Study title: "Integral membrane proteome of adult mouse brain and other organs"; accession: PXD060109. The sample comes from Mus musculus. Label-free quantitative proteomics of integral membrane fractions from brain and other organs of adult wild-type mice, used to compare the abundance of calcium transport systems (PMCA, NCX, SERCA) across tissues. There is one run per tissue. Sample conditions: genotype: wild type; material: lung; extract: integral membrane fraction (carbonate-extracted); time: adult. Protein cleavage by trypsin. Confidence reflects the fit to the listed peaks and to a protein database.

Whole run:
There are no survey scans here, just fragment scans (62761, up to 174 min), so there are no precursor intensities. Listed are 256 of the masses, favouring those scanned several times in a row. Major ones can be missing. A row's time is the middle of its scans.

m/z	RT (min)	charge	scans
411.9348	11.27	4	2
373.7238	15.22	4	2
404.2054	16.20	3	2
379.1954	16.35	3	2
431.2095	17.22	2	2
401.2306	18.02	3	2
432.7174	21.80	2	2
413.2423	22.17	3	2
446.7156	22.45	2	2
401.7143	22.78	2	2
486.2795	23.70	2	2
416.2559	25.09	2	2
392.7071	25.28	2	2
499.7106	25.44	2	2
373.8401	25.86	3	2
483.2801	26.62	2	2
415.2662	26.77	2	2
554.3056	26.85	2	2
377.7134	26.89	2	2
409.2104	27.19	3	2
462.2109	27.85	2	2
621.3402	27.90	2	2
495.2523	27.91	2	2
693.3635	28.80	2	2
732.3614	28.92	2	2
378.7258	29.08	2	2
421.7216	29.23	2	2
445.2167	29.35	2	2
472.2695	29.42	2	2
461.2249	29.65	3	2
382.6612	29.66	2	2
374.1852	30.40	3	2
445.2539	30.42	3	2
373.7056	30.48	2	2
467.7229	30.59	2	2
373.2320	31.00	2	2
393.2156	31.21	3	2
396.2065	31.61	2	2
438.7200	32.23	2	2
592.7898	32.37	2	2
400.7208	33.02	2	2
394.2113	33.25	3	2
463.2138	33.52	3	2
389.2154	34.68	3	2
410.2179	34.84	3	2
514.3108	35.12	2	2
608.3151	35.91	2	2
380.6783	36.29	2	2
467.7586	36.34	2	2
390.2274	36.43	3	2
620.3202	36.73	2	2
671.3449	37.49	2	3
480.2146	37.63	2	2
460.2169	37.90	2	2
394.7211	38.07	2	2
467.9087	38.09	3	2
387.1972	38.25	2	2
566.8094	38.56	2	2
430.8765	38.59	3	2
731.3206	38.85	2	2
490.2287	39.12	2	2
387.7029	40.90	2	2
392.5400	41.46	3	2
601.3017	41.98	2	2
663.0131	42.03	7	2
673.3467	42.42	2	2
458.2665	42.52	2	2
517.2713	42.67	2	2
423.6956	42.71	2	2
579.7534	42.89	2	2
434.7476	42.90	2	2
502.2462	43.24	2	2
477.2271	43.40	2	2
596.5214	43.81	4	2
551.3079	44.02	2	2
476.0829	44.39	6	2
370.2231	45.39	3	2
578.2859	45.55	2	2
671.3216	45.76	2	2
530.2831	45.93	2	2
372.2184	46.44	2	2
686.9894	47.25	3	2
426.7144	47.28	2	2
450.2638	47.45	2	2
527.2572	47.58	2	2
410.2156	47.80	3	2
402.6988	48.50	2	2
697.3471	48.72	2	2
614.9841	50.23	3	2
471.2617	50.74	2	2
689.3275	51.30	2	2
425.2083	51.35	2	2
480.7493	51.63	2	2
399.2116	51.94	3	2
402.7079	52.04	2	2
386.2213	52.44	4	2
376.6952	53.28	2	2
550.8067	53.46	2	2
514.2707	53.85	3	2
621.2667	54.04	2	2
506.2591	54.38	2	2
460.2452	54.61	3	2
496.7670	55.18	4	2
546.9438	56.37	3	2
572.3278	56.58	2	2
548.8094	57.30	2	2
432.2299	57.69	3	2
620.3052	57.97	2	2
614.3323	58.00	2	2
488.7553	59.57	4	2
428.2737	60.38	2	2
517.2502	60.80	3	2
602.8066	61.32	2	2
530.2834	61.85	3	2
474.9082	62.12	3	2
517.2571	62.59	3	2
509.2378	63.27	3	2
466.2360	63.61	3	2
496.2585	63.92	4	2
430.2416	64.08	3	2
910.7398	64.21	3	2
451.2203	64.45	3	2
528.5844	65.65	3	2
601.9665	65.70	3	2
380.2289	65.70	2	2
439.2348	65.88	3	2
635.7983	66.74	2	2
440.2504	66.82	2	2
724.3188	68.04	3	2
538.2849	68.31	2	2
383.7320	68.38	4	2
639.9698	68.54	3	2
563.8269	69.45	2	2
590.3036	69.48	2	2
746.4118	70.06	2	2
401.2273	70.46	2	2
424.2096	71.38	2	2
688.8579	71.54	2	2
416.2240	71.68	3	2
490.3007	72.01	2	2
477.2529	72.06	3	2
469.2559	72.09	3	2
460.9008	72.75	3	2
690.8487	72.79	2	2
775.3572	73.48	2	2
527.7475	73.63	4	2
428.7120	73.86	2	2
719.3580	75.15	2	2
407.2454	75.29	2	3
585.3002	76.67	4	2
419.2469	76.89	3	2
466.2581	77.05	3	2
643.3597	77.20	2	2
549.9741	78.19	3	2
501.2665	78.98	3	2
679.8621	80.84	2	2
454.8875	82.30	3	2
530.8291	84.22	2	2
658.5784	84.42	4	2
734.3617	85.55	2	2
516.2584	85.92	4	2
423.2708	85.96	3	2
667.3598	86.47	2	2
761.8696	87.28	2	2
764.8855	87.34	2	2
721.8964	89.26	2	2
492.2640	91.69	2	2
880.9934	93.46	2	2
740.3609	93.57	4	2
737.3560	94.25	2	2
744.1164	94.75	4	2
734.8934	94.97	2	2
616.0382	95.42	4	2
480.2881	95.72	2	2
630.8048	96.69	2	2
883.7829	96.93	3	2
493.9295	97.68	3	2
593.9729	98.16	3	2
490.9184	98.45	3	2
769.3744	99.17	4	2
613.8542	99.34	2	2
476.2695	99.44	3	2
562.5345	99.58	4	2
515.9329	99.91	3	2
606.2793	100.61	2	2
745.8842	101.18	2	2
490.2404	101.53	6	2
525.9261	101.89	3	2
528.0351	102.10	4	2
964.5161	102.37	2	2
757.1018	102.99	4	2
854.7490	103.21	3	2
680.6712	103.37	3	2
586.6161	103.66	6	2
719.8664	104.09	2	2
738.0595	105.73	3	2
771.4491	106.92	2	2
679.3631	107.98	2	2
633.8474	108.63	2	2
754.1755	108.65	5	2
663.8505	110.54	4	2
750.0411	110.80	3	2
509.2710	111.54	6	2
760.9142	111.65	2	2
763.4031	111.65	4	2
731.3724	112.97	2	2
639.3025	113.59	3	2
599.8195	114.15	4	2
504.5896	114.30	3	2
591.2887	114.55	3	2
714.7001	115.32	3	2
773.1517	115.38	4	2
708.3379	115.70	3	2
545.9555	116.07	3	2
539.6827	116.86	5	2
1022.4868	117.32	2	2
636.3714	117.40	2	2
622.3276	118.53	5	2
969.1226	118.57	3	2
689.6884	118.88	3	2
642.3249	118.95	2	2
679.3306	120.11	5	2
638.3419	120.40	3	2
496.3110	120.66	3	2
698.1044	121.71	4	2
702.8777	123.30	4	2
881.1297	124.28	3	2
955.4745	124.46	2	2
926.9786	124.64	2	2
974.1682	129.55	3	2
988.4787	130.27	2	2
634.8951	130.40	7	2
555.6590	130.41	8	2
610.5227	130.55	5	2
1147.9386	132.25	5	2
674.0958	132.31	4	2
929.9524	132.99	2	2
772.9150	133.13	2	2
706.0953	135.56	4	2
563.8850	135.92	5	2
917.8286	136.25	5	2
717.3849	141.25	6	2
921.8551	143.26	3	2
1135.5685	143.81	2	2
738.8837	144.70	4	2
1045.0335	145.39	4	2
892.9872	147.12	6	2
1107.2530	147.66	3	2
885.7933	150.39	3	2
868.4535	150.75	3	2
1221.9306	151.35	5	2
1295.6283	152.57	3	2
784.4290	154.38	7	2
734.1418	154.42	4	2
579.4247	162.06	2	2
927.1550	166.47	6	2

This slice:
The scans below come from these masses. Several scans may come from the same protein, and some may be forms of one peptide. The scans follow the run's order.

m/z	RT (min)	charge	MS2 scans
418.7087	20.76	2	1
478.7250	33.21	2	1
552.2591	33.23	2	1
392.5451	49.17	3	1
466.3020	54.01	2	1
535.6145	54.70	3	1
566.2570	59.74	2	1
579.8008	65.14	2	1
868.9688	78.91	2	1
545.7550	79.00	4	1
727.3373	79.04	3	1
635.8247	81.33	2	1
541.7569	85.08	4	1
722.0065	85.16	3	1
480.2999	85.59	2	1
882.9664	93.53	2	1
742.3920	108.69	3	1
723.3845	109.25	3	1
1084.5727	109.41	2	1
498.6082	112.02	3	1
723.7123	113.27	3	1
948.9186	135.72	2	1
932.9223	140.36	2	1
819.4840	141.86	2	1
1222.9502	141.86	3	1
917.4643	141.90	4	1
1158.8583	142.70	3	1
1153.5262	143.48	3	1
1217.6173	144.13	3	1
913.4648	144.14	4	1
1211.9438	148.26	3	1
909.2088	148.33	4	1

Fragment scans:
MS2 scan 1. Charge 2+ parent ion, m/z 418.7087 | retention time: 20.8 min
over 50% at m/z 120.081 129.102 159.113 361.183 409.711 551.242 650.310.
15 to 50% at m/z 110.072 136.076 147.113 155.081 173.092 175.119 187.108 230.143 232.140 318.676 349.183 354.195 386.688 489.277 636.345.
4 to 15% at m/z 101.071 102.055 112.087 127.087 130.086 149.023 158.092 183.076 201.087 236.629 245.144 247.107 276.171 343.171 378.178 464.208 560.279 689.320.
Interpreted peaks:
m/z 175.119: y(1)
m/z 349.183: y(3)
m/z 464.208: y(4)
m/z 551.242: y(5)
m/z 650.310: y(6)
m/z 187.108: b(2)
m/z 158.092: y(1)-17
m/z 159.113: a(2)
m/z 112.087: immonium R-17
Peptide: SVVSN[Deamidated]SSR
Probability: 99%
From: Flavin-containing monooxygenase 1 (Fmo1, P50285)

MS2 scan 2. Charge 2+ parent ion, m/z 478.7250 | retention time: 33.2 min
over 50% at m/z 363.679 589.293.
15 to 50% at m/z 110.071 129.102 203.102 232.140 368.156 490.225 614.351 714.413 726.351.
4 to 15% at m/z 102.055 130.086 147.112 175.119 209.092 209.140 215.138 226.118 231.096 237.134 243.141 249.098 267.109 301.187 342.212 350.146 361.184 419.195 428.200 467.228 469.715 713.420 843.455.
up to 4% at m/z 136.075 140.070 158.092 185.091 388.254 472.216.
Interpreted peaks:
m/z 175.119: y(1)
m/z 232.140: y(2)
m/z 361.184: y(3)
m/z 490.225: y(4)
m/z 589.293: y(5)
m/z 726.351: y(6)
m/z 363.679: y(6)^2+
m/z 428.200: y(7)^2+
m/z 231.096: b(2)
m/z 368.156: b(3)
m/z 467.228: b(4)
m/z 158.092: y(1)-17
m/z 472.216: y(4)-18
m/z 419.195: y(7)-18^2+
m/z 350.146: b(3)-18
m/z 203.102: a(2)
m/z 469.715: precursor-18^2+
m/z 209.140: internal-HV-28
m/z 237.134: internal-HV
m/z 249.098: internal-EH-18
m/z 267.109: internal-EH
m/z 102.055: immonium E
m/z 110.071: immonium H
Peptide: TEHVEEGR
Probability: 99%
From: Flavin-containing monooxygenase 1 (Fmo1, P50285)

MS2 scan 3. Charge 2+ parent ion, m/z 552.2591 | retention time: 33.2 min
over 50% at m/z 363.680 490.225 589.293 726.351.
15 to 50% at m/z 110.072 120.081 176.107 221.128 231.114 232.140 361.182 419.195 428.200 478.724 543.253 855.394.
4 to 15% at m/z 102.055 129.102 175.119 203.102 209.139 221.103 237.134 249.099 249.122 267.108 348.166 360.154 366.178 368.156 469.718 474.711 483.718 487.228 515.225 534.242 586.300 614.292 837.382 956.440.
Compared with scan 2, the neutral mass is about 147.07 Da heavier. Recurring here: that scan's y(1), y(2), y(3), y(4), y(5), y(6), y(6)^2+ and y(7)^2+. Moved by the same mass: scan 2's b(3) to 515.225 (b(4) here), b(4) to 614.292 (b(5) here).
Interpreted peaks:
m/z 175.119: y(1)
m/z 232.140: y(2)
m/z 361.182: y(3)
m/z 490.225: y(4)
m/z 589.293: y(5)
m/z 726.351: y(6)
m/z 363.680: y(6)^2+
m/z 855.394: y(7)
m/z 428.200: y(7)^2+
m/z 956.440: y(8)
m/z 478.724: y(8)^2+
m/z 249.122: b(2)
m/z 515.225: b(4)
m/z 614.292: b(5)
m/z 837.382: y(7)-18
m/z 419.195: y(7)-18^2+
m/z 469.718: y(8)-18^2+
m/z 231.114: b(2)-18
m/z 360.154: b(3)-18
m/z 221.128: a(2)
m/z 487.228: a(4)
m/z 586.300: a(5)
m/z 543.253: precursor-18^2+
m/z 209.139: internal-HV-28
m/z 237.134: internal-HV
m/z 249.099: internal-EH-18
m/z 267.108: internal-EH
m/z 348.166: internal-EHV-18
m/z 366.178: internal-EHV
m/z 368.156: internal-TEH
m/z 102.055: immonium E
m/z 110.072: immonium H
m/z 120.081: immonium F
Peptide: FTEHVEEGR
Probability: 99%
From: Flavin-containing monooxygenase 1 (Fmo1, P50285)

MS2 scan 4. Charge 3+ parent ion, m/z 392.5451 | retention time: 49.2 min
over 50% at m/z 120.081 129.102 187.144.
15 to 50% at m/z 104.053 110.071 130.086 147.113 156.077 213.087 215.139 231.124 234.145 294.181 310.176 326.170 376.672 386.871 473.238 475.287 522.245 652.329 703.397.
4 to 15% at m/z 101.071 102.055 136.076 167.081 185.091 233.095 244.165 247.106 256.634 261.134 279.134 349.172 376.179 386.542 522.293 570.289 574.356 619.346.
Interpreted peaks:
m/z 147.113: y(1)
m/z 294.181: y(2)
m/z 522.293: y(4)
m/z 619.346: y(5)
m/z 310.176: y(5)^2+
m/z 129.102: y(1)-18
m/z 130.086: y(1)-17
m/z 376.179: b(6)-18^2+
m/z 376.672: b(6)-17^2+
m/z 101.071: a(1)
m/z 386.542: precursor-18^3+
m/z 386.871: precursor-17^3+
m/z 326.170: internal-PDI
m/z 473.238: internal-PDIF
m/z 110.071: immonium H
m/z 120.081: immonium F
m/z 136.076: immonium Y
Peptide: QYKHPDIFK
Probability: 99%
From: Flavin-containing monooxygenase 1 (Fmo1, P50285)

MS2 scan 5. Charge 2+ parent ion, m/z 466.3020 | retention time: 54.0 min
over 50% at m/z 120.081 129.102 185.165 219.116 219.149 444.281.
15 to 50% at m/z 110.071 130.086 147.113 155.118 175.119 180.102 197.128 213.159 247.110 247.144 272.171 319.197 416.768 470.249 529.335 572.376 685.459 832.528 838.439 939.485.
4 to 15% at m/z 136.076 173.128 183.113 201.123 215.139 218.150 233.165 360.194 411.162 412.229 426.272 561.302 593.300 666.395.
Interpreted peaks:
m/z 147.113: y(1)
m/z 444.281: y(4)
m/z 572.376: y(5)
m/z 685.459: y(6)
m/z 832.528: y(7)
m/z 416.768: y(7)^2+
m/z 247.144: b(2)
m/z 129.102: y(1)-18
m/z 130.086: y(1)-17
m/z 426.272: y(4)-18
m/z 219.149: a(2)
m/z 120.081: immonium F
Peptide: VFIKPSIK
Probability: 99%
From: Flavin-containing monooxygenase 1 (Fmo1, P50285)

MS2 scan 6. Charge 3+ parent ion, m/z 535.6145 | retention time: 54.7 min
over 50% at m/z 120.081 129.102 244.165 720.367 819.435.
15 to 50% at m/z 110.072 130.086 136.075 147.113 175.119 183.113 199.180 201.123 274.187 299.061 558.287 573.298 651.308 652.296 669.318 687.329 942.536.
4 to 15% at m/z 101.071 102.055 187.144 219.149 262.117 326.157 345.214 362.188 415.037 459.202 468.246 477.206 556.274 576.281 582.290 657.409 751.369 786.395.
Interpreted peaks:
m/z 147.113: y(1)
m/z 244.165: y(2)
m/z 345.214: y(3)
m/z 573.298: y(5)
m/z 720.367: y(6)
m/z 819.435: y(7)
m/z 687.329: b(6)
m/z 786.395: b(7)
m/z 129.102: y(1)-18
m/z 130.086: y(1)-17
m/z 556.274: y(5)-17
m/z 468.246: b(4)-18
m/z 582.290: b(5)-18
m/z 669.318: b(6)-18
m/z 102.055: a(1)
m/z 201.123: a(2)
m/z 262.117: internal-FN
m/z 477.206: internal-FNNT
m/z 120.081: immonium F
Peptide: EVKENSVVFNNTPK
Probability: 99%
From: Flavin-containing monooxygenase 1 (Fmo1, P50285)

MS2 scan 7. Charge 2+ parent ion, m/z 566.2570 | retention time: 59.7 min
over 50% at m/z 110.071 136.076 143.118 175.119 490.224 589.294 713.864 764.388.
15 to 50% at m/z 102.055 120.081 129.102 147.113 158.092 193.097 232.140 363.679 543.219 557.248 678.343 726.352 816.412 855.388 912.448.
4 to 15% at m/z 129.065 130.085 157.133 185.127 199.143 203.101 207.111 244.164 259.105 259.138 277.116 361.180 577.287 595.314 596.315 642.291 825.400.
Relative to scan 3, this peptide measures about 28.00 Da heavier. Recurring here: scan 3's y(1), y(2), y(3), y(4), y(5), y(6), y(6)^2+ and y(7). Shifted by that mass: scan 3's b(2) to 277.116, b(4) to 543.219, b(5) to 642.291.
Interpreted peaks:
m/z 175.119: y(1)
m/z 232.140: y(2)
m/z 361.180: y(3)
m/z 490.224: y(4)
m/z 589.294: y(5)
m/z 726.352: y(6)
m/z 363.679: y(6)^2+
m/z 855.388: y(7)
m/z 277.116: b(2)
m/z 543.219: b(4)
m/z 642.291: b(5)
m/z 158.092: y(1)-17
m/z 259.105: b(2)-18
m/z 557.248: precursor-18^2+
m/z 102.055: immonium E
m/z 110.071: immonium H
m/z 120.081: immonium F
Peptide: [Formyl]-FTEHVEEGR
Probability: 85%
Other possibilities: other - 15%
From: Flavin-containing monooxygenase 1 (Fmo1, P50285)

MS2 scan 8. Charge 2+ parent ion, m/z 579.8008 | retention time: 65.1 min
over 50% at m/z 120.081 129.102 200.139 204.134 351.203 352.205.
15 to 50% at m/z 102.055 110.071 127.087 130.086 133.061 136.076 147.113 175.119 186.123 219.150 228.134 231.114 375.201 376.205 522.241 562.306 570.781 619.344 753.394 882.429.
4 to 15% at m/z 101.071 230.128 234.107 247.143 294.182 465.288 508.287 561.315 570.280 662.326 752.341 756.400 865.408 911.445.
Against scan 4, the neutral mass is about 17.03 Da lighter. Recurring here: scan 4's y(1), y(2) and y(5).
Interpreted peaks:
m/z 147.113: y(1)
m/z 294.182: y(2)
m/z 619.344: y(5)
m/z 756.400: y(6)
m/z 752.341: b(6)
m/z 865.408: b(7)
m/z 129.102: y(1)-18
m/z 130.086: y(1)-17
m/z 522.241: b(4)-18
m/z 375.201: a(3)
m/z 101.071: immonium Q
m/z 110.071: immonium H
m/z 120.081: immonium F
m/z 136.076: immonium Y
Peptide: [Gln->pyro-Glu]-QYKHPDIFK
Probability: 99%
From: Flavin-containing monooxygenase 1 (Fmo1, P50285)

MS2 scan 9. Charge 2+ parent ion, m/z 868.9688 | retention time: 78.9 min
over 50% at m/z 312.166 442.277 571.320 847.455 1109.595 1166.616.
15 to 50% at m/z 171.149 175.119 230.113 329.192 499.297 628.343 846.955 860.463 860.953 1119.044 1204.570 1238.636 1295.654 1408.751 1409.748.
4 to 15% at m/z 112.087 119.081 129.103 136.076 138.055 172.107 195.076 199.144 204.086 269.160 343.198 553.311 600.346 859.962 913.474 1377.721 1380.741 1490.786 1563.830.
Interpreted peaks:
m/z 175.119: y(1)
m/z 329.192: y(3)
m/z 442.277: y(4)
m/z 571.320: y(5)
m/z 913.474: y(8)
m/z 1109.595: y(10)
m/z 1238.636: y(11)
m/z 230.113: b(2)
m/z 343.198: b(3)
m/z 499.297: b(4)
m/z 628.343: b(5)
m/z 1166.616: b(10)
m/z 1295.654: b(11)
m/z 1408.751: b(12)
m/z 312.166: y(3)-17
m/z 553.311: y(5)-18
m/z 1377.721: y(12)-17
m/z 1490.786: y(13)-17
m/z 600.346: a(5)
m/z 1380.741: a(12)
m/z 859.962: precursor-18^2+
m/z 860.463: precursor-17^2+
m/z 112.087: immonium R-17
m/z 1409.748: b(12) M+1
Peptide: TQLREPVLNDELPGR
Probability: 99%
From: Flavin-containing monooxygenase 1 (Fmo1, P50285)

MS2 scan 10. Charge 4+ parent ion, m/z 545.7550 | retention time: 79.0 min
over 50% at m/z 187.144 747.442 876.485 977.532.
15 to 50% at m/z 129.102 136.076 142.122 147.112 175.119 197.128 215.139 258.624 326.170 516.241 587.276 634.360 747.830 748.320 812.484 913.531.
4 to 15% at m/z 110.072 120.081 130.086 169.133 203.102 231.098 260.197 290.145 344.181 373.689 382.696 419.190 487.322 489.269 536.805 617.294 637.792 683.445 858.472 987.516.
Interpreted peaks:
m/z 175.119: y(1)
m/z 290.145: y(2)
m/z 419.190: y(3)
m/z 516.241: y(4)
m/z 258.624: y(4)^2+
m/z 587.276: y(5)
m/z 637.792: b(10)^2+
m/z 747.830: b(12)^2+
m/z 110.072: immonium H
m/z 120.081: immonium F
m/z 136.076: immonium Y
Peptide: KM[Oxidation]NSWFNHVNYGVAPEDR
Probability: 90%
From: Flavin-containing monooxygenase 1 (Fmo1, P50285)
Likely also present: ITELM[Oxidation]QVLK, 2+, precursor 545.81. Ions: y(1) 147.112, b(2) 215.139, y(2) 260.197, b(3) 344.181, y(4) 487.322, y(5) 634.360, y(6) 747.442, y(7) 876.485, y(8) 977.532

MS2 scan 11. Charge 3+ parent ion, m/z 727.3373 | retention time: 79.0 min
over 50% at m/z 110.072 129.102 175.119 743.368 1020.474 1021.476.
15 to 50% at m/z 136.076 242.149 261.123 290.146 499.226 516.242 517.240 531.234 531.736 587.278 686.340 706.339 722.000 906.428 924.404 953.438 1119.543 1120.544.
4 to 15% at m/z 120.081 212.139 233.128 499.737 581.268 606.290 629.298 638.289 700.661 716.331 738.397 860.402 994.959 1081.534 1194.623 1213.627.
Same neutral mass as scan 10, in a different charge state and at about the same time. The peaks in common include scan 10's y(1), y(2), y(4) and y(5).
Interpreted peaks:
m/z 175.119: y(1)
m/z 290.146: y(2)
m/z 516.242: y(4)
m/z 587.278: y(5)
m/z 686.340: y(6)
m/z 743.368: y(7)
m/z 906.428: y(8)
m/z 1020.474: y(9)
m/z 1119.543: y(10)
m/z 924.404: b(7)
m/z 531.234: b(8)^2+
m/z 212.139: b(2)-64
m/z 860.402: b(7)-64
m/z 110.072: immonium H
m/z 120.081: immonium F
m/z 136.076: immonium Y
m/z 531.736: b(8)^2+ M+1
m/z 1021.476: y(9) M+1
m/z 1120.544: y(10) M+1
Peptide: KM[Oxidation]NSWFNHVNYGVAPEDR
Probability: 98%
From: Flavin-containing monooxygenase 1 (Fmo1, P50285)

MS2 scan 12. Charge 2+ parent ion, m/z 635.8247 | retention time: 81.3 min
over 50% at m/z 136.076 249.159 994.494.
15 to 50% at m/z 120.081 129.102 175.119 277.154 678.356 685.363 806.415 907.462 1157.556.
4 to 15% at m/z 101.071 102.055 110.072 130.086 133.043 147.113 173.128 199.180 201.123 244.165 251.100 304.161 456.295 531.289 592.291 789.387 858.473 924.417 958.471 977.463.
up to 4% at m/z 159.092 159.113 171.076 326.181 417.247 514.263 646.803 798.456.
Interpreted peaks:
m/z 175.119: y(1)
m/z 304.161: y(2)
m/z 417.247: y(3)
m/z 531.289: y(4)
m/z 678.356: y(5)
m/z 806.415: y(6)
m/z 907.462: y(7)
m/z 994.494: y(8)
m/z 1157.556: y(9)
m/z 277.154: b(2)
m/z 514.263: y(4)-17
m/z 789.387: y(6)-17
m/z 977.463: y(8)-17
m/z 249.159: a(2)
m/z 251.100: internal-YS
m/z 101.071: immonium Q
m/z 120.081: immonium F
m/z 136.076: immonium Y
Peptide: LYSTQFNLQ[Deamidated]R
Probability: 99%
From: Flavin-containing monooxygenase 1 (Fmo1, P50285)

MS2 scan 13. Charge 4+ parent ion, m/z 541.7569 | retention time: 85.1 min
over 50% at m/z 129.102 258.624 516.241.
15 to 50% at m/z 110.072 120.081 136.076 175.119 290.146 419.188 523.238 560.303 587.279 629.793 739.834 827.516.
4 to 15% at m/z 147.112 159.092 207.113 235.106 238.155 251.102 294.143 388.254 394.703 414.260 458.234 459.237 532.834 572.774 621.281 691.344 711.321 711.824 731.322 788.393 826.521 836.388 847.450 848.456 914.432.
Compared with scan 11, this peptide measures about 15.99 Da lighter. Shared peaks include scan 11's y(1), y(2), y(4) and y(5). Shifted by that mass, divided by the ion's charge: scan 11's b(8)^2+ to 523.238.
Interpreted peaks:
m/z 175.119: y(1)
m/z 290.146: y(2)
m/z 419.188: y(3)
m/z 516.241: y(4)
m/z 258.624: y(4)^2+
m/z 587.279: y(5)
m/z 294.143: y(5)^2+
m/z 523.238: b(8)^2+
m/z 572.774: b(9)^2+
m/z 629.793: b(10)^2+
m/z 711.321: b(11)^2+
m/z 739.834: b(12)^2+
m/z 621.281: b(10)-17^2+
m/z 731.322: b(12)-17^2+
m/z 110.072: immonium H
m/z 120.081: immonium F
m/z 136.076: immonium Y
m/z 159.092: immonium W
m/z 711.824: b(11)^2+ M+1
Peptide: KMNSWFNHVNYGVAPEDR
Probability: 99%
From: Flavin-containing monooxygenase 1 (Fmo1, P50285)

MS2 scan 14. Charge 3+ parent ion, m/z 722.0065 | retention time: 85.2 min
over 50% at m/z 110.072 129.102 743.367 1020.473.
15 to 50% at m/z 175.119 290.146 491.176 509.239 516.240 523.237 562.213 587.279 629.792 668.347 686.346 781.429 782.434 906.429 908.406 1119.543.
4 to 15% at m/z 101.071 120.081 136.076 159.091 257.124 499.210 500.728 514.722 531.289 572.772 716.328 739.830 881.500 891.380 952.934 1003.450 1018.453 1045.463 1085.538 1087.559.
Same neutral mass as scan 13, in a different charge state and at about the same time. Recurring here: scan 13's b(8)^2+, b(9)^2+, b(10)^2+, b(12)^2+, y(1), y(2), y(4) and y(5).
Interpreted peaks:
m/z 175.119: y(1)
m/z 290.146: y(2)
m/z 516.240: y(4)
m/z 587.279: y(5)
m/z 686.346: y(6)
m/z 743.367: y(7)
m/z 906.429: y(8)
m/z 1020.473: y(9)
m/z 1119.543: y(10)
m/z 952.934: y(16)^2+
m/z 1018.453: y(17)^2+
m/z 908.406: b(7)
m/z 1045.463: b(8)
m/z 523.237: b(8)^2+
m/z 572.772: b(9)^2+
m/z 629.792: b(10)^2+
m/z 739.830: b(12)^2+
m/z 499.210: y(4)-17
m/z 1003.450: y(9)-17
m/z 891.380: b(7)-17
m/z 514.722: b(8)-17^2+
m/z 716.328: precursor-17^3+
m/z 110.072: immonium H
m/z 120.081: immonium F
m/z 136.076: immonium Y
m/z 159.091: immonium W
Peptide: KMNSWFNHVNYGVAPEDR
Probability: 99%
From: Flavin-containing monooxygenase 1 (Fmo1, P50285)

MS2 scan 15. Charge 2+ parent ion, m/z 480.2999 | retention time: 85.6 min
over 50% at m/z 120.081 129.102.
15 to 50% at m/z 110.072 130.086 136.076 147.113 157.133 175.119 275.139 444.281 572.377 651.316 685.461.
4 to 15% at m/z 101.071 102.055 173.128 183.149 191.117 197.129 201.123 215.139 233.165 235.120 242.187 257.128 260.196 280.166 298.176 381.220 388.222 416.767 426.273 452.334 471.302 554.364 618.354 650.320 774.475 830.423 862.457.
Relative to scan 5, the neutral mass is about 28.00 Da heavier. Shared peaks include scan 5's y(1), y(4), y(5), y(6) and y(7)^2+. Moved by the same mass: that scan's b(2) to 275.139.
Interpreted peaks:
m/z 147.113: y(1)
m/z 260.196: y(2)
m/z 444.281: y(4)
m/z 572.377: y(5)
m/z 685.461: y(6)
m/z 416.767: y(7)^2+
m/z 275.139: b(2)
m/z 388.222: b(3)
m/z 129.102: y(1)-18
m/z 130.086: y(1)-17
m/z 242.187: y(2)-18
m/z 426.273: y(4)-18
m/z 554.364: y(5)-18
m/z 257.128: b(2)-18
m/z 173.128: internal-SI-28
m/z 201.123: internal-SI
m/z 280.166: internal-PSI-18
m/z 298.176: internal-PSI
m/z 120.081: immonium F
Peptide: [Formyl]-VFIKPSIK
Probability: 90%
From: Flavin-containing monooxygenase 1 (Fmo1, P50285)

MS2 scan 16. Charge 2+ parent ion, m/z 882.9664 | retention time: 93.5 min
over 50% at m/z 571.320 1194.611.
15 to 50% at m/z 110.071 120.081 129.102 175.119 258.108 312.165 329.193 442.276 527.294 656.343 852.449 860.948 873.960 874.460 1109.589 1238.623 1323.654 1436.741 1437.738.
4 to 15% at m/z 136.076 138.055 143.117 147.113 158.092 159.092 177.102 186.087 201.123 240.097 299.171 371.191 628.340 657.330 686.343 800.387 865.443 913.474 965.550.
Relative to scan 9, this peptide measures about 28.00 Da heavier. Shared peaks include scan 9's y(1), y(3), y(4), y(5), y(8), y(10) and y(11). Shifted by that mass: scan 9's b(2) to 258.108, b(3) to 371.191, b(4) to 527.294, b(5) to 656.343, b(10) to 1194.611.
Interpreted peaks:
m/z 175.119: y(1)
m/z 329.193: y(3)
m/z 442.276: y(4)
m/z 571.320: y(5)
m/z 686.343: y(6)
m/z 800.387: y(7)
m/z 913.474: y(8)
m/z 1109.589: y(10)
m/z 1238.623: y(11)
m/z 258.108: b(2)
m/z 371.191: b(3)
m/z 527.294: b(4)
m/z 656.343: b(5)
m/z 852.449: b(7)
m/z 965.550: b(8)
m/z 1194.611: b(10)
m/z 1323.654: b(11)
m/z 1436.741: b(12)
m/z 158.092: y(1)-17
m/z 312.165: y(3)-17
m/z 240.097: b(2)-18
m/z 628.340: a(5)
m/z 873.960: precursor-18^2+
m/z 874.460: precursor-17^2+
m/z 1437.738: b(12) M+1
Peptide: [Formyl]-TQLREPVLNDELPGR
Probability: 90%
From: Flavin-containing monooxygenase 1 (Fmo1, P50285)

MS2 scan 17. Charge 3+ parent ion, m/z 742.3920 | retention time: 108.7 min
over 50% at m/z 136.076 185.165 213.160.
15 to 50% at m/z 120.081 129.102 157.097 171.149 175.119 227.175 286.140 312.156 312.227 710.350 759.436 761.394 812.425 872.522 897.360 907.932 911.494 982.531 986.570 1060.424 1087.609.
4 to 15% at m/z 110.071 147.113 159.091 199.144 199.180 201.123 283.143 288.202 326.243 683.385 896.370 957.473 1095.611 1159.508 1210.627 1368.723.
Interpreted peaks:
m/z 147.113: y(1)
m/z 683.385: y(6)
m/z 812.425: y(7)
m/z 911.494: y(8)
m/z 982.531: y(9)
m/z 1095.611: y(10)
m/z 907.932: y(18)^2+
m/z 957.473: y(19)^2+
m/z 213.160: b(2)
m/z 312.227: b(3)
m/z 129.102: y(1)-18
m/z 201.123: y(2)-17
m/z 185.165: a(2)
m/z 157.097: internal-VG
m/z 171.149: internal-VV-28
m/z 199.144: internal-VV
m/z 110.071: immonium H
Peptide: VLVVGMGNSGTDIAVEASH[Carbamidomethyl]LAK
Probability: 70%
Other possibilities: other - 30%
From: Flavin-containing monooxygenase 1 (Fmo1, P50285), if the peptide is right

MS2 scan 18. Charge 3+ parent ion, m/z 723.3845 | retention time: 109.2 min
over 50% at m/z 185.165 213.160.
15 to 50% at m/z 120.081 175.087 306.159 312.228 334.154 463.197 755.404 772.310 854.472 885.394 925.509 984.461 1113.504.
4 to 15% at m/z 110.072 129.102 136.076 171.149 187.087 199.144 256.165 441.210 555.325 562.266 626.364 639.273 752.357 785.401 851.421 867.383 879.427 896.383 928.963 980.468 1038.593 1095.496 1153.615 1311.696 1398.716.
Interpreted peaks:
m/z 555.325: y(5)
m/z 626.364: y(6)
m/z 755.404: y(7)
m/z 854.472: y(8)
m/z 925.509: y(9)
m/z 1038.593: y(10)
m/z 1153.615: y(11)
m/z 1311.696: y(13)
m/z 1398.716: y(14)
m/z 785.401: y(16)^2+
m/z 879.427: y(18)^2+
m/z 928.963: y(19)^2+
m/z 213.160: b(2)
m/z 312.228: b(3)
m/z 129.102: y(1)-18
m/z 185.165: a(2)
m/z 171.149: internal-VV-28
m/z 199.144: internal-VV
m/z 256.165: internal-VVG
m/z 110.072: immonium H
Peptide: VLVVGMGNSGTDIAVEASHLAK
Probability: 99%
From: Flavin-containing monooxygenase 1 (Fmo1, P50285)

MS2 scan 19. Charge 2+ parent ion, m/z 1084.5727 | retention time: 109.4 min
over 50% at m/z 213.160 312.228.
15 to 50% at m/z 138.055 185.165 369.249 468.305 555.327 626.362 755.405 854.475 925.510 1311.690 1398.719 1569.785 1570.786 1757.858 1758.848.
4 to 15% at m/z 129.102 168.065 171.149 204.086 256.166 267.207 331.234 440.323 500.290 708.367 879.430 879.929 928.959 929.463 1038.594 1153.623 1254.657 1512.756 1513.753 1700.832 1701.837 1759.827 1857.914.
Same neutral mass as scan 18, in a different charge state and at about the same time. The peaks in common include scan 18's y(8), y(9), y(10), y(11), y(13), y(14), y(18)^2+ and y(19)^2+.
Interpreted peaks:
m/z 331.234: y(3)
m/z 555.327: y(5)
m/z 626.362: y(6)
m/z 755.405: y(7)
m/z 854.475: y(8)
m/z 925.510: y(9)
m/z 1038.594: y(10)
m/z 1153.623: y(11)
m/z 1254.657: y(12)
m/z 1311.690: y(13)
m/z 1398.719: y(14)
m/z 1512.756: y(15)
m/z 1569.785: y(16)
m/z 1757.858: y(18)
m/z 879.430: y(18)^2+
m/z 928.959: y(19)^2+
m/z 213.160: b(2)
m/z 312.228: b(3)
m/z 129.102: y(1)-18
m/z 185.165: a(2)
m/z 256.166: internal-VVG
m/z 369.249: internal-LVVG
m/z 879.929: y(18)^2+ M+1
m/z 929.463: y(19)^2+ M+1
m/z 1513.753: y(15) M+1
m/z 1570.786: y(16) M+1
m/z 1758.848: y(18) M+1
Peptide: VLVVGMGNSGTDIAVEASHLAK
Probability: 99%
From: Flavin-containing monooxygenase 1 (Fmo1, P50285)

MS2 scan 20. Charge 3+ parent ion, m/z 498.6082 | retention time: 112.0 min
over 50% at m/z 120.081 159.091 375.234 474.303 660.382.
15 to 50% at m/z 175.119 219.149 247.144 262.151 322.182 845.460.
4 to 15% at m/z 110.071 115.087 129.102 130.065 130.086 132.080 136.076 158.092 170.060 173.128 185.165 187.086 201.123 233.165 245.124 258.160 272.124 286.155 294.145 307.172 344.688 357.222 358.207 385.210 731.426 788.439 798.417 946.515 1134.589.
Interpreted peaks:
m/z 175.119: y(1)
m/z 262.151: y(2)
m/z 375.234: y(3)
m/z 474.303: y(4)
m/z 660.382: y(5)
m/z 731.426: y(6)
m/z 788.439: y(7)
m/z 845.460: y(8)
m/z 946.515: y(9)
m/z 1134.589: y(11)
m/z 247.144: b(2)
m/z 158.092: y(1)-17
m/z 245.124: y(2)-17
m/z 357.222: y(3)-18
m/z 358.207: y(3)-17
m/z 322.182: y(5)-17^2+
m/z 219.149: a(2)
m/z 173.128: internal-LS-28
m/z 201.123: internal-LS
m/z 258.160: internal-WV-28
m/z 286.155: internal-WV
m/z 120.081: immonium F
m/z 159.091: immonium W
Peptide: VFLSTTGGAWVISR
Probability: 99%
From: Flavin-containing monooxygenase 1 (Fmo1, P50285)

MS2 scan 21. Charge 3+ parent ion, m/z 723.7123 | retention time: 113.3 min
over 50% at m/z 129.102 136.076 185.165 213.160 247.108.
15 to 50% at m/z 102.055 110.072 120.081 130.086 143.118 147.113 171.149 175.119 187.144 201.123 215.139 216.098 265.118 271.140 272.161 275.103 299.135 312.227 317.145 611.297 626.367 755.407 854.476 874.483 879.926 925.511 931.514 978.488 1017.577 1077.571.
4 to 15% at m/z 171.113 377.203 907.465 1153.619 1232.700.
Against scan 18, this peptide measures about 0.98 Da heavier. The peaks in common include that scan's b(2), b(3), y(6), y(7), y(8), y(9) and y(11). Shifted by that mass, divided by the ion's charge: that scan's y(18)^2+ to 879.926.
Interpreted peaks:
m/z 147.113: y(1)
m/z 626.367: y(6)
m/z 755.407: y(7)
m/z 854.476: y(8)
m/z 925.511: y(9)
m/z 1153.619: y(11)
m/z 879.926: y(18)^2+
m/z 213.160: b(2)
m/z 312.227: b(3)
m/z 129.102: y(1)-18
m/z 130.086: y(1)-17
m/z 201.123: y(2)-17
m/z 185.165: a(2)
m/z 102.055: immonium E
m/z 110.072: immonium H
Peptide: VLVVGMGN[Deamidated]SGTDIAVEASHLAK
Probability: 80%
Other possibilities: other - 20%
From: Flavin-containing monooxygenase 1 (Fmo1, P50285), if the peptide is right

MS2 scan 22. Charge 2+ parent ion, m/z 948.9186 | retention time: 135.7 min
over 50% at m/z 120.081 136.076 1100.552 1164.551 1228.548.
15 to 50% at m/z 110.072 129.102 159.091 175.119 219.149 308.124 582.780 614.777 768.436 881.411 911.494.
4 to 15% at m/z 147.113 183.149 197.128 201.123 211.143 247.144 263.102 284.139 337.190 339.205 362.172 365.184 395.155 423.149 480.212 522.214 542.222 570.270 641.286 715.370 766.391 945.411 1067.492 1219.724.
Interpreted peaks:
m/z 175.119: y(1)
m/z 570.270: y(4)
m/z 945.411: y(7)
m/z 1228.548: y(9)
m/z 614.777: y(9)^2+
m/z 247.144: b(2)
m/z 362.172: b(3)
m/z 766.391: y(6)-64
m/z 1067.492: y(8)-64
m/z 1164.551: y(9)-64
m/z 582.780: y(9)-64^2+
m/z 219.149: a(2)
m/z 263.102: internal-FD
m/z 284.139: internal-PW
m/z 308.124: internal-SGY
m/z 423.149: internal-DSGY
m/z 120.081: immonium F
m/z 136.076: immonium Y
m/z 159.091: immonium W
Peptide: VFDSGYPWDM[Oxidation]IFM[Oxidation]TR
Probability: 90%
From: Flavin-containing monooxygenase 1 (Fmo1, P50285)

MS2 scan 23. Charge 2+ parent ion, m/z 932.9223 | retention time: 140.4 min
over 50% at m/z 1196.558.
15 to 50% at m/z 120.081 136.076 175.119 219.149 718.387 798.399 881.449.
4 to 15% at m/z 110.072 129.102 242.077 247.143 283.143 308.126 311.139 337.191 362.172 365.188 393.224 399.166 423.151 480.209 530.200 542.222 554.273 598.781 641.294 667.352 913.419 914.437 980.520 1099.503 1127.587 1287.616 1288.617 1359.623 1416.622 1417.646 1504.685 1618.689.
Compared with scan 22, the neutral mass is about 31.99 Da lighter. Shared peaks include scan 22's b(2), b(3) and y(1). Moved by the same mass, divided by the ion's charge: that scan's y(7) to 913.419, y(9) to 1196.558, y(9)^2+ to 598.781.
Interpreted peaks:
m/z 175.119: y(1)
m/z 554.273: y(4)
m/z 667.352: y(5)
m/z 798.399: y(6)
m/z 913.419: y(7)
m/z 1099.503: y(8)
m/z 1196.558: y(9)
m/z 598.781: y(9)^2+
m/z 1359.623: y(10)
m/z 1416.622: y(11)
m/z 1618.689: y(13)
m/z 247.143: b(2)
m/z 362.172: b(3)
m/z 219.149: a(2)
m/z 308.126: internal-SGY
m/z 399.166: internal-PWD
m/z 423.151: internal-DSGY
m/z 120.081: immonium F
m/z 136.076: immonium Y
Peptide: VFDSGYPWDMIFMTR
Probability: 99%
From: Flavin-containing monooxygenase 1 (Fmo1, P50285)

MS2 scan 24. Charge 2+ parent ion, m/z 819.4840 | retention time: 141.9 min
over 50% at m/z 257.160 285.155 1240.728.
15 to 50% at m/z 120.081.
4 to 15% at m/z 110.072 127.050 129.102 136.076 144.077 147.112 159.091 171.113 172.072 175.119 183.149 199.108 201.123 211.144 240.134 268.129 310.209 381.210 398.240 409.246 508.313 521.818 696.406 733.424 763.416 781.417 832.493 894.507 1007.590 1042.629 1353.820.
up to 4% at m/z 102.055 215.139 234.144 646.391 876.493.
Interpreted peaks:
m/z 147.112: y(1)
m/z 234.144: y(2)
m/z 646.391: y(5)
m/z 733.424: y(6)
m/z 832.493: y(7)
m/z 1042.629: y(9)
m/z 521.818: y(9)^2+
m/z 1240.728: y(11)
m/z 1353.820: y(12)
m/z 172.072: b(1)
m/z 285.155: b(2)
m/z 398.240: b(3)
m/z 129.102: y(1)-18
m/z 268.129: b(2)-17
m/z 381.210: b(3)-17
m/z 144.077: a(1)
m/z 257.160: a(2)
m/z 171.113: internal-PT-28
m/z 183.149: internal-LP-28
m/z 199.108: internal-PT
m/z 201.123: internal-IS
m/z 211.144: internal-LP
m/z 409.246: internal-LPTP
m/z 508.313: internal-PTPIV
m/z 696.406: internal-PIVSWL
m/z 159.091: immonium W
Peptide: [Carbamidomethyl]-NLLPTPIVSWLISK
Probability: 85%
Other possibilities: other - 15%
From: Flavin-containing monooxygenase 1 (Fmo1, P50285)

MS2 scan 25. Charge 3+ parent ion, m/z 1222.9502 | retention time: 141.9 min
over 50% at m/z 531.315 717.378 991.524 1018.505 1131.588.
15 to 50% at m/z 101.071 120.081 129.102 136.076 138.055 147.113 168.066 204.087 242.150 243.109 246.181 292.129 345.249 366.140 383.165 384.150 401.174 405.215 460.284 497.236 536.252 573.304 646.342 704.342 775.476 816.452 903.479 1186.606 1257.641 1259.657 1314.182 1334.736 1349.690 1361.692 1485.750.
Interpreted peaks:
m/z 147.113: y(1)
m/z 775.476: y(7)
m/z 1334.736: y(12)
m/z 243.109: b(2)
m/z 401.174: b(4)
m/z 129.102: y(1)-18
m/z 383.165: b(4)-18
m/z 384.150: b(4)-17
m/z 497.236: b(5)-17
m/z 101.071: a(1)
m/z 120.081: immonium F
Peptide: QNSAIFDAVM[Oxidation]VC[Carbamidomethyl]TGFLTNPHLPLDSFPGILTFK
Probability: 60%
Other possibilities: other - 40%
From: Flavin-containing monooxygenase 1 (Fmo1, P50285), if the peptide is right

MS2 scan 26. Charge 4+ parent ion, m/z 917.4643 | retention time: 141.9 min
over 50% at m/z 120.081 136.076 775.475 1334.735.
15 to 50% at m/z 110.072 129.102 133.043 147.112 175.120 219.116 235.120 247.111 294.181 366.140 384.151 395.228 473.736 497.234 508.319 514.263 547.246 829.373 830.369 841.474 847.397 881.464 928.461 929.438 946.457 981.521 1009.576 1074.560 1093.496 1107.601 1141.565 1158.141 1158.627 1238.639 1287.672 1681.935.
Interpreted peaks:
m/z 147.112: y(1)
m/z 294.181: y(2)
m/z 395.228: y(3)
m/z 508.319: y(4)
m/z 775.475: y(7)
m/z 1009.576: y(9)
m/z 1334.735: y(12)
m/z 1681.935: y(15)
m/z 841.474: y(15)^2+
m/z 1107.601: y(20)^2+
m/z 1158.141: y(21)^2+
m/z 1287.672: y(23)^2+
m/z 514.263: b(5)
m/z 847.397: b(8)
m/z 946.457: b(9)
m/z 1093.496: b(10)
m/z 129.102: y(1)-18
m/z 384.151: b(4)-17
m/z 497.234: b(5)-17
m/z 829.373: b(8)-18
m/z 830.369: b(8)-17
m/z 928.461: b(9)-18
m/z 929.438: b(9)-17
m/z 219.116: internal-VM[Oxidation]-28
m/z 235.120: internal-PH
m/z 247.111: internal-VM[Oxidation]
m/z 110.072: immonium H
m/z 120.081: immonium F
m/z 133.043: immonium C(cam)
Peptide: QNSAIFDAVM[Oxidation]VC[Carbamidomethyl]TGFLTNPHLPLDSFPGILTFK
Probability: 90%
From: Flavin-containing monooxygenase 1 (Fmo1, P50285)

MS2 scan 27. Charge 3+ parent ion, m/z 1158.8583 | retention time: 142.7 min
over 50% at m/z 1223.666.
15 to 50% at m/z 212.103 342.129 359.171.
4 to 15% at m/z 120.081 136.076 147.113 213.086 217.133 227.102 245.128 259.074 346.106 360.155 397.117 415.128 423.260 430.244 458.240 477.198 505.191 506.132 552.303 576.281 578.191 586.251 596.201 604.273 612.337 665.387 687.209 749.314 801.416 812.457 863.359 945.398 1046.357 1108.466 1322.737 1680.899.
Interpreted peaks:
m/z 147.113: y(1)
m/z 423.260: y(3)
m/z 552.303: y(4)
m/z 665.387: y(5)
m/z 812.457: y(6)
m/z 1223.666: y(10)
m/z 612.337: y(10)^2+
m/z 1322.737: y(11)
m/z 1680.899: y(14)
m/z 687.209: b(5)
m/z 1046.357: b(8)
m/z 213.086: b(2)-64
m/z 259.074: b(2)-18
m/z 346.106: b(3)-18
m/z 506.132: b(4)-18
m/z 212.103: internal-PN
m/z 217.133: internal-FP-28
m/z 227.102: internal-PE
m/z 245.128: internal-FP
m/z 342.129: internal-PED
m/z 359.171: internal-PNF
m/z 360.155: internal-PDF
m/z 458.240: internal-PNFV
m/z 505.191: internal-PEDY
m/z 586.251: internal-PFPED
m/z 604.273: internal-PDFPF
m/z 749.314: internal-PFPEDY
m/z 120.081: immonium F
m/z 136.076: immonium Y
Peptide: EM[Oxidation]SC[Carbamidomethyl]YPDFPFPEDYPNFVPNSLFLEYLK
Probability: 90%
From: Flavin-containing monooxygenase 1 (Fmo1, P50285)

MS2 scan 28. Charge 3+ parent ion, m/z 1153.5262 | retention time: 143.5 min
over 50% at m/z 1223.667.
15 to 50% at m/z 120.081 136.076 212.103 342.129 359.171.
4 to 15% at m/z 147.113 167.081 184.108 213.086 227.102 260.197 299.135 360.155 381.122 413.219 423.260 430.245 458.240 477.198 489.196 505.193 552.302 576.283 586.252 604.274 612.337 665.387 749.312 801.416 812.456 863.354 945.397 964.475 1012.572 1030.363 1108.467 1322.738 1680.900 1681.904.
Against scan 27, the neutral mass is about 16.00 Da lighter. The peaks in common include that scan's y(3), y(4), y(5), y(6), y(10), y(10)^2+, y(11) and y(14). Moved by the same mass: that scan's b(8) to 1030.363.
Interpreted peaks:
m/z 147.113: y(1)
m/z 260.197: y(2)
m/z 423.260: y(3)
m/z 552.302: y(4)
m/z 665.387: y(5)
m/z 812.456: y(6)
m/z 1012.572: y(8)
m/z 1223.667: y(10)
m/z 612.337: y(10)^2+
m/z 1322.738: y(11)
m/z 1680.900: y(14)
m/z 1030.363: b(8)
m/z 184.108: internal-PN-28
m/z 212.103: internal-PN
m/z 213.086: internal-PD
m/z 227.102: internal-PE
m/z 299.135: internal-PNS
m/z 342.129: internal-PED
m/z 359.171: internal-PNF
m/z 360.155: internal-PDF
m/z 458.240: internal-PNFV
m/z 489.196: internal-FPED
m/z 505.193: internal-PEDY
m/z 586.252: internal-PFPED
m/z 604.274: internal-PDFPF
m/z 749.312: internal-PFPEDY
m/z 120.081: immonium F
m/z 136.076: immonium Y
m/z 1681.904: y(14) M+1
Peptide: EMSC[Carbamidomethyl]YPDFPFPEDYPNFVPNSLFLEYLK
Probability: 90%
From: Flavin-containing monooxygenase 1 (Fmo1, P50285)

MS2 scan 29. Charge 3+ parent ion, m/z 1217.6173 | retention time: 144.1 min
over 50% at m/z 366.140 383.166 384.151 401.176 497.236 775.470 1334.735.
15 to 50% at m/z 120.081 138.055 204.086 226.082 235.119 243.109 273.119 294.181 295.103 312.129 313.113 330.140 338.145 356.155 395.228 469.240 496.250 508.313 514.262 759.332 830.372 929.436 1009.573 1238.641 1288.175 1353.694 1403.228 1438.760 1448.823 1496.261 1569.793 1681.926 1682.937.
Compared with scan 26, the neutral mass is about 16.00 Da lighter. Shared peaks include that scan's b(5), y(2), y(3), y(4), y(7), y(9), y(12) and y(15).
Interpreted peaks:
m/z 294.181: y(2)
m/z 395.228: y(3)
m/z 508.313: y(4)
m/z 775.470: y(7)
m/z 1009.573: y(9)
m/z 1334.735: y(12)
m/z 1681.926: y(15)
m/z 243.109: b(2)
m/z 330.140: b(3)
m/z 401.176: b(4)
m/z 514.262: b(5)
m/z 226.082: b(2)-17
m/z 312.129: b(3)-18
m/z 313.113: b(3)-17
m/z 383.166: b(4)-18
m/z 384.151: b(4)-17
m/z 496.250: b(5)-18
m/z 497.236: b(5)-17
m/z 759.332: b(7)-17
m/z 830.372: b(8)-17
m/z 929.436: b(9)-17
m/z 235.119: internal-PH
m/z 273.119: internal-NSA
m/z 120.081: immonium F
m/z 1682.937: y(15) M+1
Peptide: QNSAIFDAVMVC[Carbamidomethyl]TGFLTNPHLPLDSFPGILTFK
Probability: 90%
From: Flavin-containing monooxygenase 1 (Fmo1, P50285)

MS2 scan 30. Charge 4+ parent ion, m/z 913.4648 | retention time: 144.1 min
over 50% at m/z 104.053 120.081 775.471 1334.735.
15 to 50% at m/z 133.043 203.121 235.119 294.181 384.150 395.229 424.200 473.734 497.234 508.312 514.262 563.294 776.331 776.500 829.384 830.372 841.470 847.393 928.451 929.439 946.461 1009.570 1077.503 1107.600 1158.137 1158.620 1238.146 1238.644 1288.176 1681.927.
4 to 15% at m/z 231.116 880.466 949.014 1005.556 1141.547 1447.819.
The same neutral mass as scan 29, at another charge and at about the same time. Recurring here: that scan's b(5), y(2), y(3), y(4), y(7), y(9), y(12) and y(15).
Interpreted peaks:
m/z 294.181: y(2)
m/z 395.229: y(3)
m/z 508.312: y(4)
m/z 775.471: y(7)
m/z 1009.570: y(9)
m/z 1334.735: y(12)
m/z 1447.819: y(13)
m/z 1681.927: y(15)
m/z 841.470: y(15)^2+
m/z 949.014: y(17)^2+
m/z 1005.556: y(18)^2+
m/z 1107.600: y(20)^2+
m/z 1238.146: y(22)^2+
m/z 514.262: b(5)
m/z 847.393: b(8)
m/z 946.461: b(9)
m/z 1077.503: b(10)
m/z 384.150: b(4)-17
m/z 497.234: b(5)-17
m/z 829.384: b(8)-18
m/z 830.372: b(8)-17
m/z 928.451: b(9)-18
m/z 929.439: b(9)-17
m/z 203.121: internal-VM-28
m/z 231.116: internal-VM
m/z 235.119: internal-PH
m/z 104.053: immonium M
m/z 120.081: immonium F
m/z 133.043: immonium C(cam)
m/z 1238.644: y(22)^2+ M+1
Peptide: QNSAIFDAVMVC[Carbamidomethyl]TGFLTNPHLPLDSFPGILTFK
Probability: 99%
From: Flavin-containing monooxygenase 1 (Fmo1, P50285)

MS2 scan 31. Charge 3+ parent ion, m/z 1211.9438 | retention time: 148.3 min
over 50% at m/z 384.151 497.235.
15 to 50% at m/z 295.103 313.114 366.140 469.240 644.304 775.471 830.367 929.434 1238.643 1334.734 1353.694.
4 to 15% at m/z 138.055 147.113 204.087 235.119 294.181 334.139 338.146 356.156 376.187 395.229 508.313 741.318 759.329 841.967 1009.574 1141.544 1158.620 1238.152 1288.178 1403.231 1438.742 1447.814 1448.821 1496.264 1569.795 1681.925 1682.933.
Relative to scan 29, this peptide measures about 17.02 Da lighter. Shared peaks include scan 29's y(2), y(3), y(4), y(7), y(9), y(12) and y(15). Shifted by that mass: that scan's b(3) to 313.114, b(4) to 384.151, b(5) to 497.235.
Interpreted peaks:
m/z 147.113: y(1)
m/z 294.181: y(2)
m/z 395.229: y(3)
m/z 508.313: y(4)
m/z 775.471: y(7)
m/z 1009.574: y(9)
m/z 1334.734: y(12)
m/z 1447.814: y(13)
m/z 1681.925: y(15)
m/z 313.114: b(3)
m/z 384.151: b(4)
m/z 497.235: b(5)
m/z 644.304: b(6)
m/z 759.329: b(7)
m/z 830.367: b(8)
m/z 929.434: b(9)
m/z 295.103: b(3)-18
m/z 366.140: b(4)-18
m/z 741.318: b(7)-18
m/z 1141.544: b(11)-18
m/z 356.156: a(4)
m/z 469.240: a(5)
m/z 235.119: internal-PH
m/z 334.139: internal-FDA
m/z 376.187: internal-IFD
m/z 1448.821: y(13) M+1
m/z 1682.933: y(15) M+1
Peptide: [Gln->pyro-Glu]-QNSAIFDAVMVC[Carbamidomethyl]TGFLTNPHLPLDSFPGILTFK
Probability: 99%
From: Flavin-containing monooxygenase 1 (Fmo1, P50285)

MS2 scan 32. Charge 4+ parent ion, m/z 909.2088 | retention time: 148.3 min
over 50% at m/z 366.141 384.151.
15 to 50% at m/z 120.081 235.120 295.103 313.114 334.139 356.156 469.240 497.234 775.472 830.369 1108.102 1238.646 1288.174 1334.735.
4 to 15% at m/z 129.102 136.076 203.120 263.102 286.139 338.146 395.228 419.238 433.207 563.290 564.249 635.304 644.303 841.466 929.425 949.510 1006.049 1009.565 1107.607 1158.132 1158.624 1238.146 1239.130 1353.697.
Same neutral mass as scan 31, at another charge and at about the same time. The peaks in common include that scan's b(5), b(6), b(8), b(9), y(3), y(7), y(9) and y(12).
Interpreted peaks:
m/z 395.228: y(3)
m/z 775.472: y(7)
m/z 1009.565: y(9)
m/z 1334.735: y(12)
m/z 841.466: y(15)^2+
m/z 1107.607: y(20)^2+
m/z 1158.132: y(21)^2+
m/z 1238.146: y(22)^2+
m/z 313.114: b(3)
m/z 384.151: b(4)
m/z 497.234: b(5)
m/z 644.303: b(6)
m/z 830.369: b(8)
m/z 929.425: b(9)
m/z 129.102: y(1)-18
m/z 295.103: b(3)-18
m/z 366.141: b(4)-18
m/z 356.156: a(4)
m/z 469.240: a(5)
m/z 235.120: internal-PH
m/z 263.102: internal-FD
m/z 286.139: internal-DAV
m/z 334.139: internal-FDA
m/z 433.207: internal-FDAV
m/z 120.081: immonium F
m/z 1108.102: y(20)^2+ M+1
m/z 1158.624: y(21)^2+ M+1
m/z 1238.646: y(22)^2+ M+1
Peptide: [Gln->pyro-Glu]-QNSAIFDAVMVC[Carbamidomethyl]TGFLTNPHLPLDSFPGILTFK
Probability: 90%
From: Flavin-containing monooxygenase 1 (Fmo1, P50285)

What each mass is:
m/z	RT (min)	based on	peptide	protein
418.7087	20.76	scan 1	SVVSN[Deamidated]SSR	Fmo1
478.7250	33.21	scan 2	TEHVEEGR	Fmo1
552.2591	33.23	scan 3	FTEHVEEGR	Fmo1
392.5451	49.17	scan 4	QYKHPDIFK	Fmo1
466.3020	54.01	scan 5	VFIKPSIK	Fmo1
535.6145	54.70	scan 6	EVKENSVVFNNTPK	Fmo1
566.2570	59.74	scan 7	[Formyl]-FTEHVEEGR	Fmo1
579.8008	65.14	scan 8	[Gln->pyro-Glu]-QYKHPDIFK	Fmo1
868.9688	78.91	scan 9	TQLREPVLNDELPGR	Fmo1
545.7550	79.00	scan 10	KM[Oxidation]NSWFNHVNYGVAPEDR	Fmo1
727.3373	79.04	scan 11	KM[Oxidation]NSWFNHVNYGVAPEDR	Fmo1
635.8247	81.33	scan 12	LYSTQFNLQ[Deamidated]R	Fmo1
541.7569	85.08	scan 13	KMNSWFNHVNYGVAPEDR	Fmo1
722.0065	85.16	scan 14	KMNSWFNHVNYGVAPEDR	Fmo1
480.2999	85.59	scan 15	[Formyl]-VFIKPSIK	Fmo1
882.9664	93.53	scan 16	[Formyl]-TQLREPVLNDELPGR	Fmo1
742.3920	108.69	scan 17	VLVVGMGNSGTDIAVEASH[Carbamidomethyl]LAK (uncertain)	Fmo1, if the peptide is right
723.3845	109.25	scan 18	VLVVGMGNSGTDIAVEASHLAK	Fmo1
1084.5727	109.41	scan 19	VLVVGMGNSGTDIAVEASHLAK	Fmo1
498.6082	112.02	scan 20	VFLSTTGGAWVISR	Fmo1
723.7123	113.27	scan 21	VLVVGMGN[Deamidated]SGTDIAVEASHLAK (uncertain)	Fmo1, if the peptide is right
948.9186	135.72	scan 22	VFDSGYPWDM[Oxidation]IFM[Oxidation]TR	Fmo1
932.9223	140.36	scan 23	VFDSGYPWDMIFMTR	Fmo1
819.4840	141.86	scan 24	[Carbamidomethyl]-NLLPTPIVSWLISK	Fmo1
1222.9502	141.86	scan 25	QNSAIFDAVM[Oxidation]VC[Carbamidomethyl]TGFLTNPHLPLDSFPGILTFK (uncertain)	Fmo1, if the peptide is right
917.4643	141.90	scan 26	QNSAIFDAVM[Oxidation]VC[Carbamidomethyl]TGFLTNPHLPLDSFPGILTFK	Fmo1
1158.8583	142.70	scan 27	EM[Oxidation]SC[Carbamidomethyl]YPDFPFPEDYPNFVPNSLFLEYLK	Fmo1
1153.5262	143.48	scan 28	EMSC[Carbamidomethyl]YPDFPFPEDYPNFVPNSLFLEYLK	Fmo1
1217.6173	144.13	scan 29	QNSAIFDAVMVC[Carbamidomethyl]TGFLTNPHLPLDSFPGILTFK	Fmo1
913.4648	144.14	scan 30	QNSAIFDAVMVC[Carbamidomethyl]TGFLTNPHLPLDSFPGILTFK	Fmo1
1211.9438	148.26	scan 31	[Gln->pyro-Glu]-QNSAIFDAVMVC[Carbamidomethyl]TGFLTNPHLPLDSFPGILTFK	Fmo1
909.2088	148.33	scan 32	[Gln->pyro-Glu]-QNSAIFDAVMVC[Carbamidomethyl]TGFLTNPHLPLDSFPGILTFK	Fmo1

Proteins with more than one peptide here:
- Scans 1, 2, 3, 4, 5, 6, 7, 8, 9, 10, 11, 12, 13, 14, 15, 16, 18, 19, 20, 22, 23, 24, 26, 27, 28, 29, 30, 31 and 32: 15 peptides of Flavin-containing monooxygenase 1 (Fmo1, P50285). These scans cover residues 43-51, 57-102, 135-167, 175-183, 187-208, 210-238, 245-291 and 297-318 of its 532 residues. Scans 17, 21 and 25 may belong here too.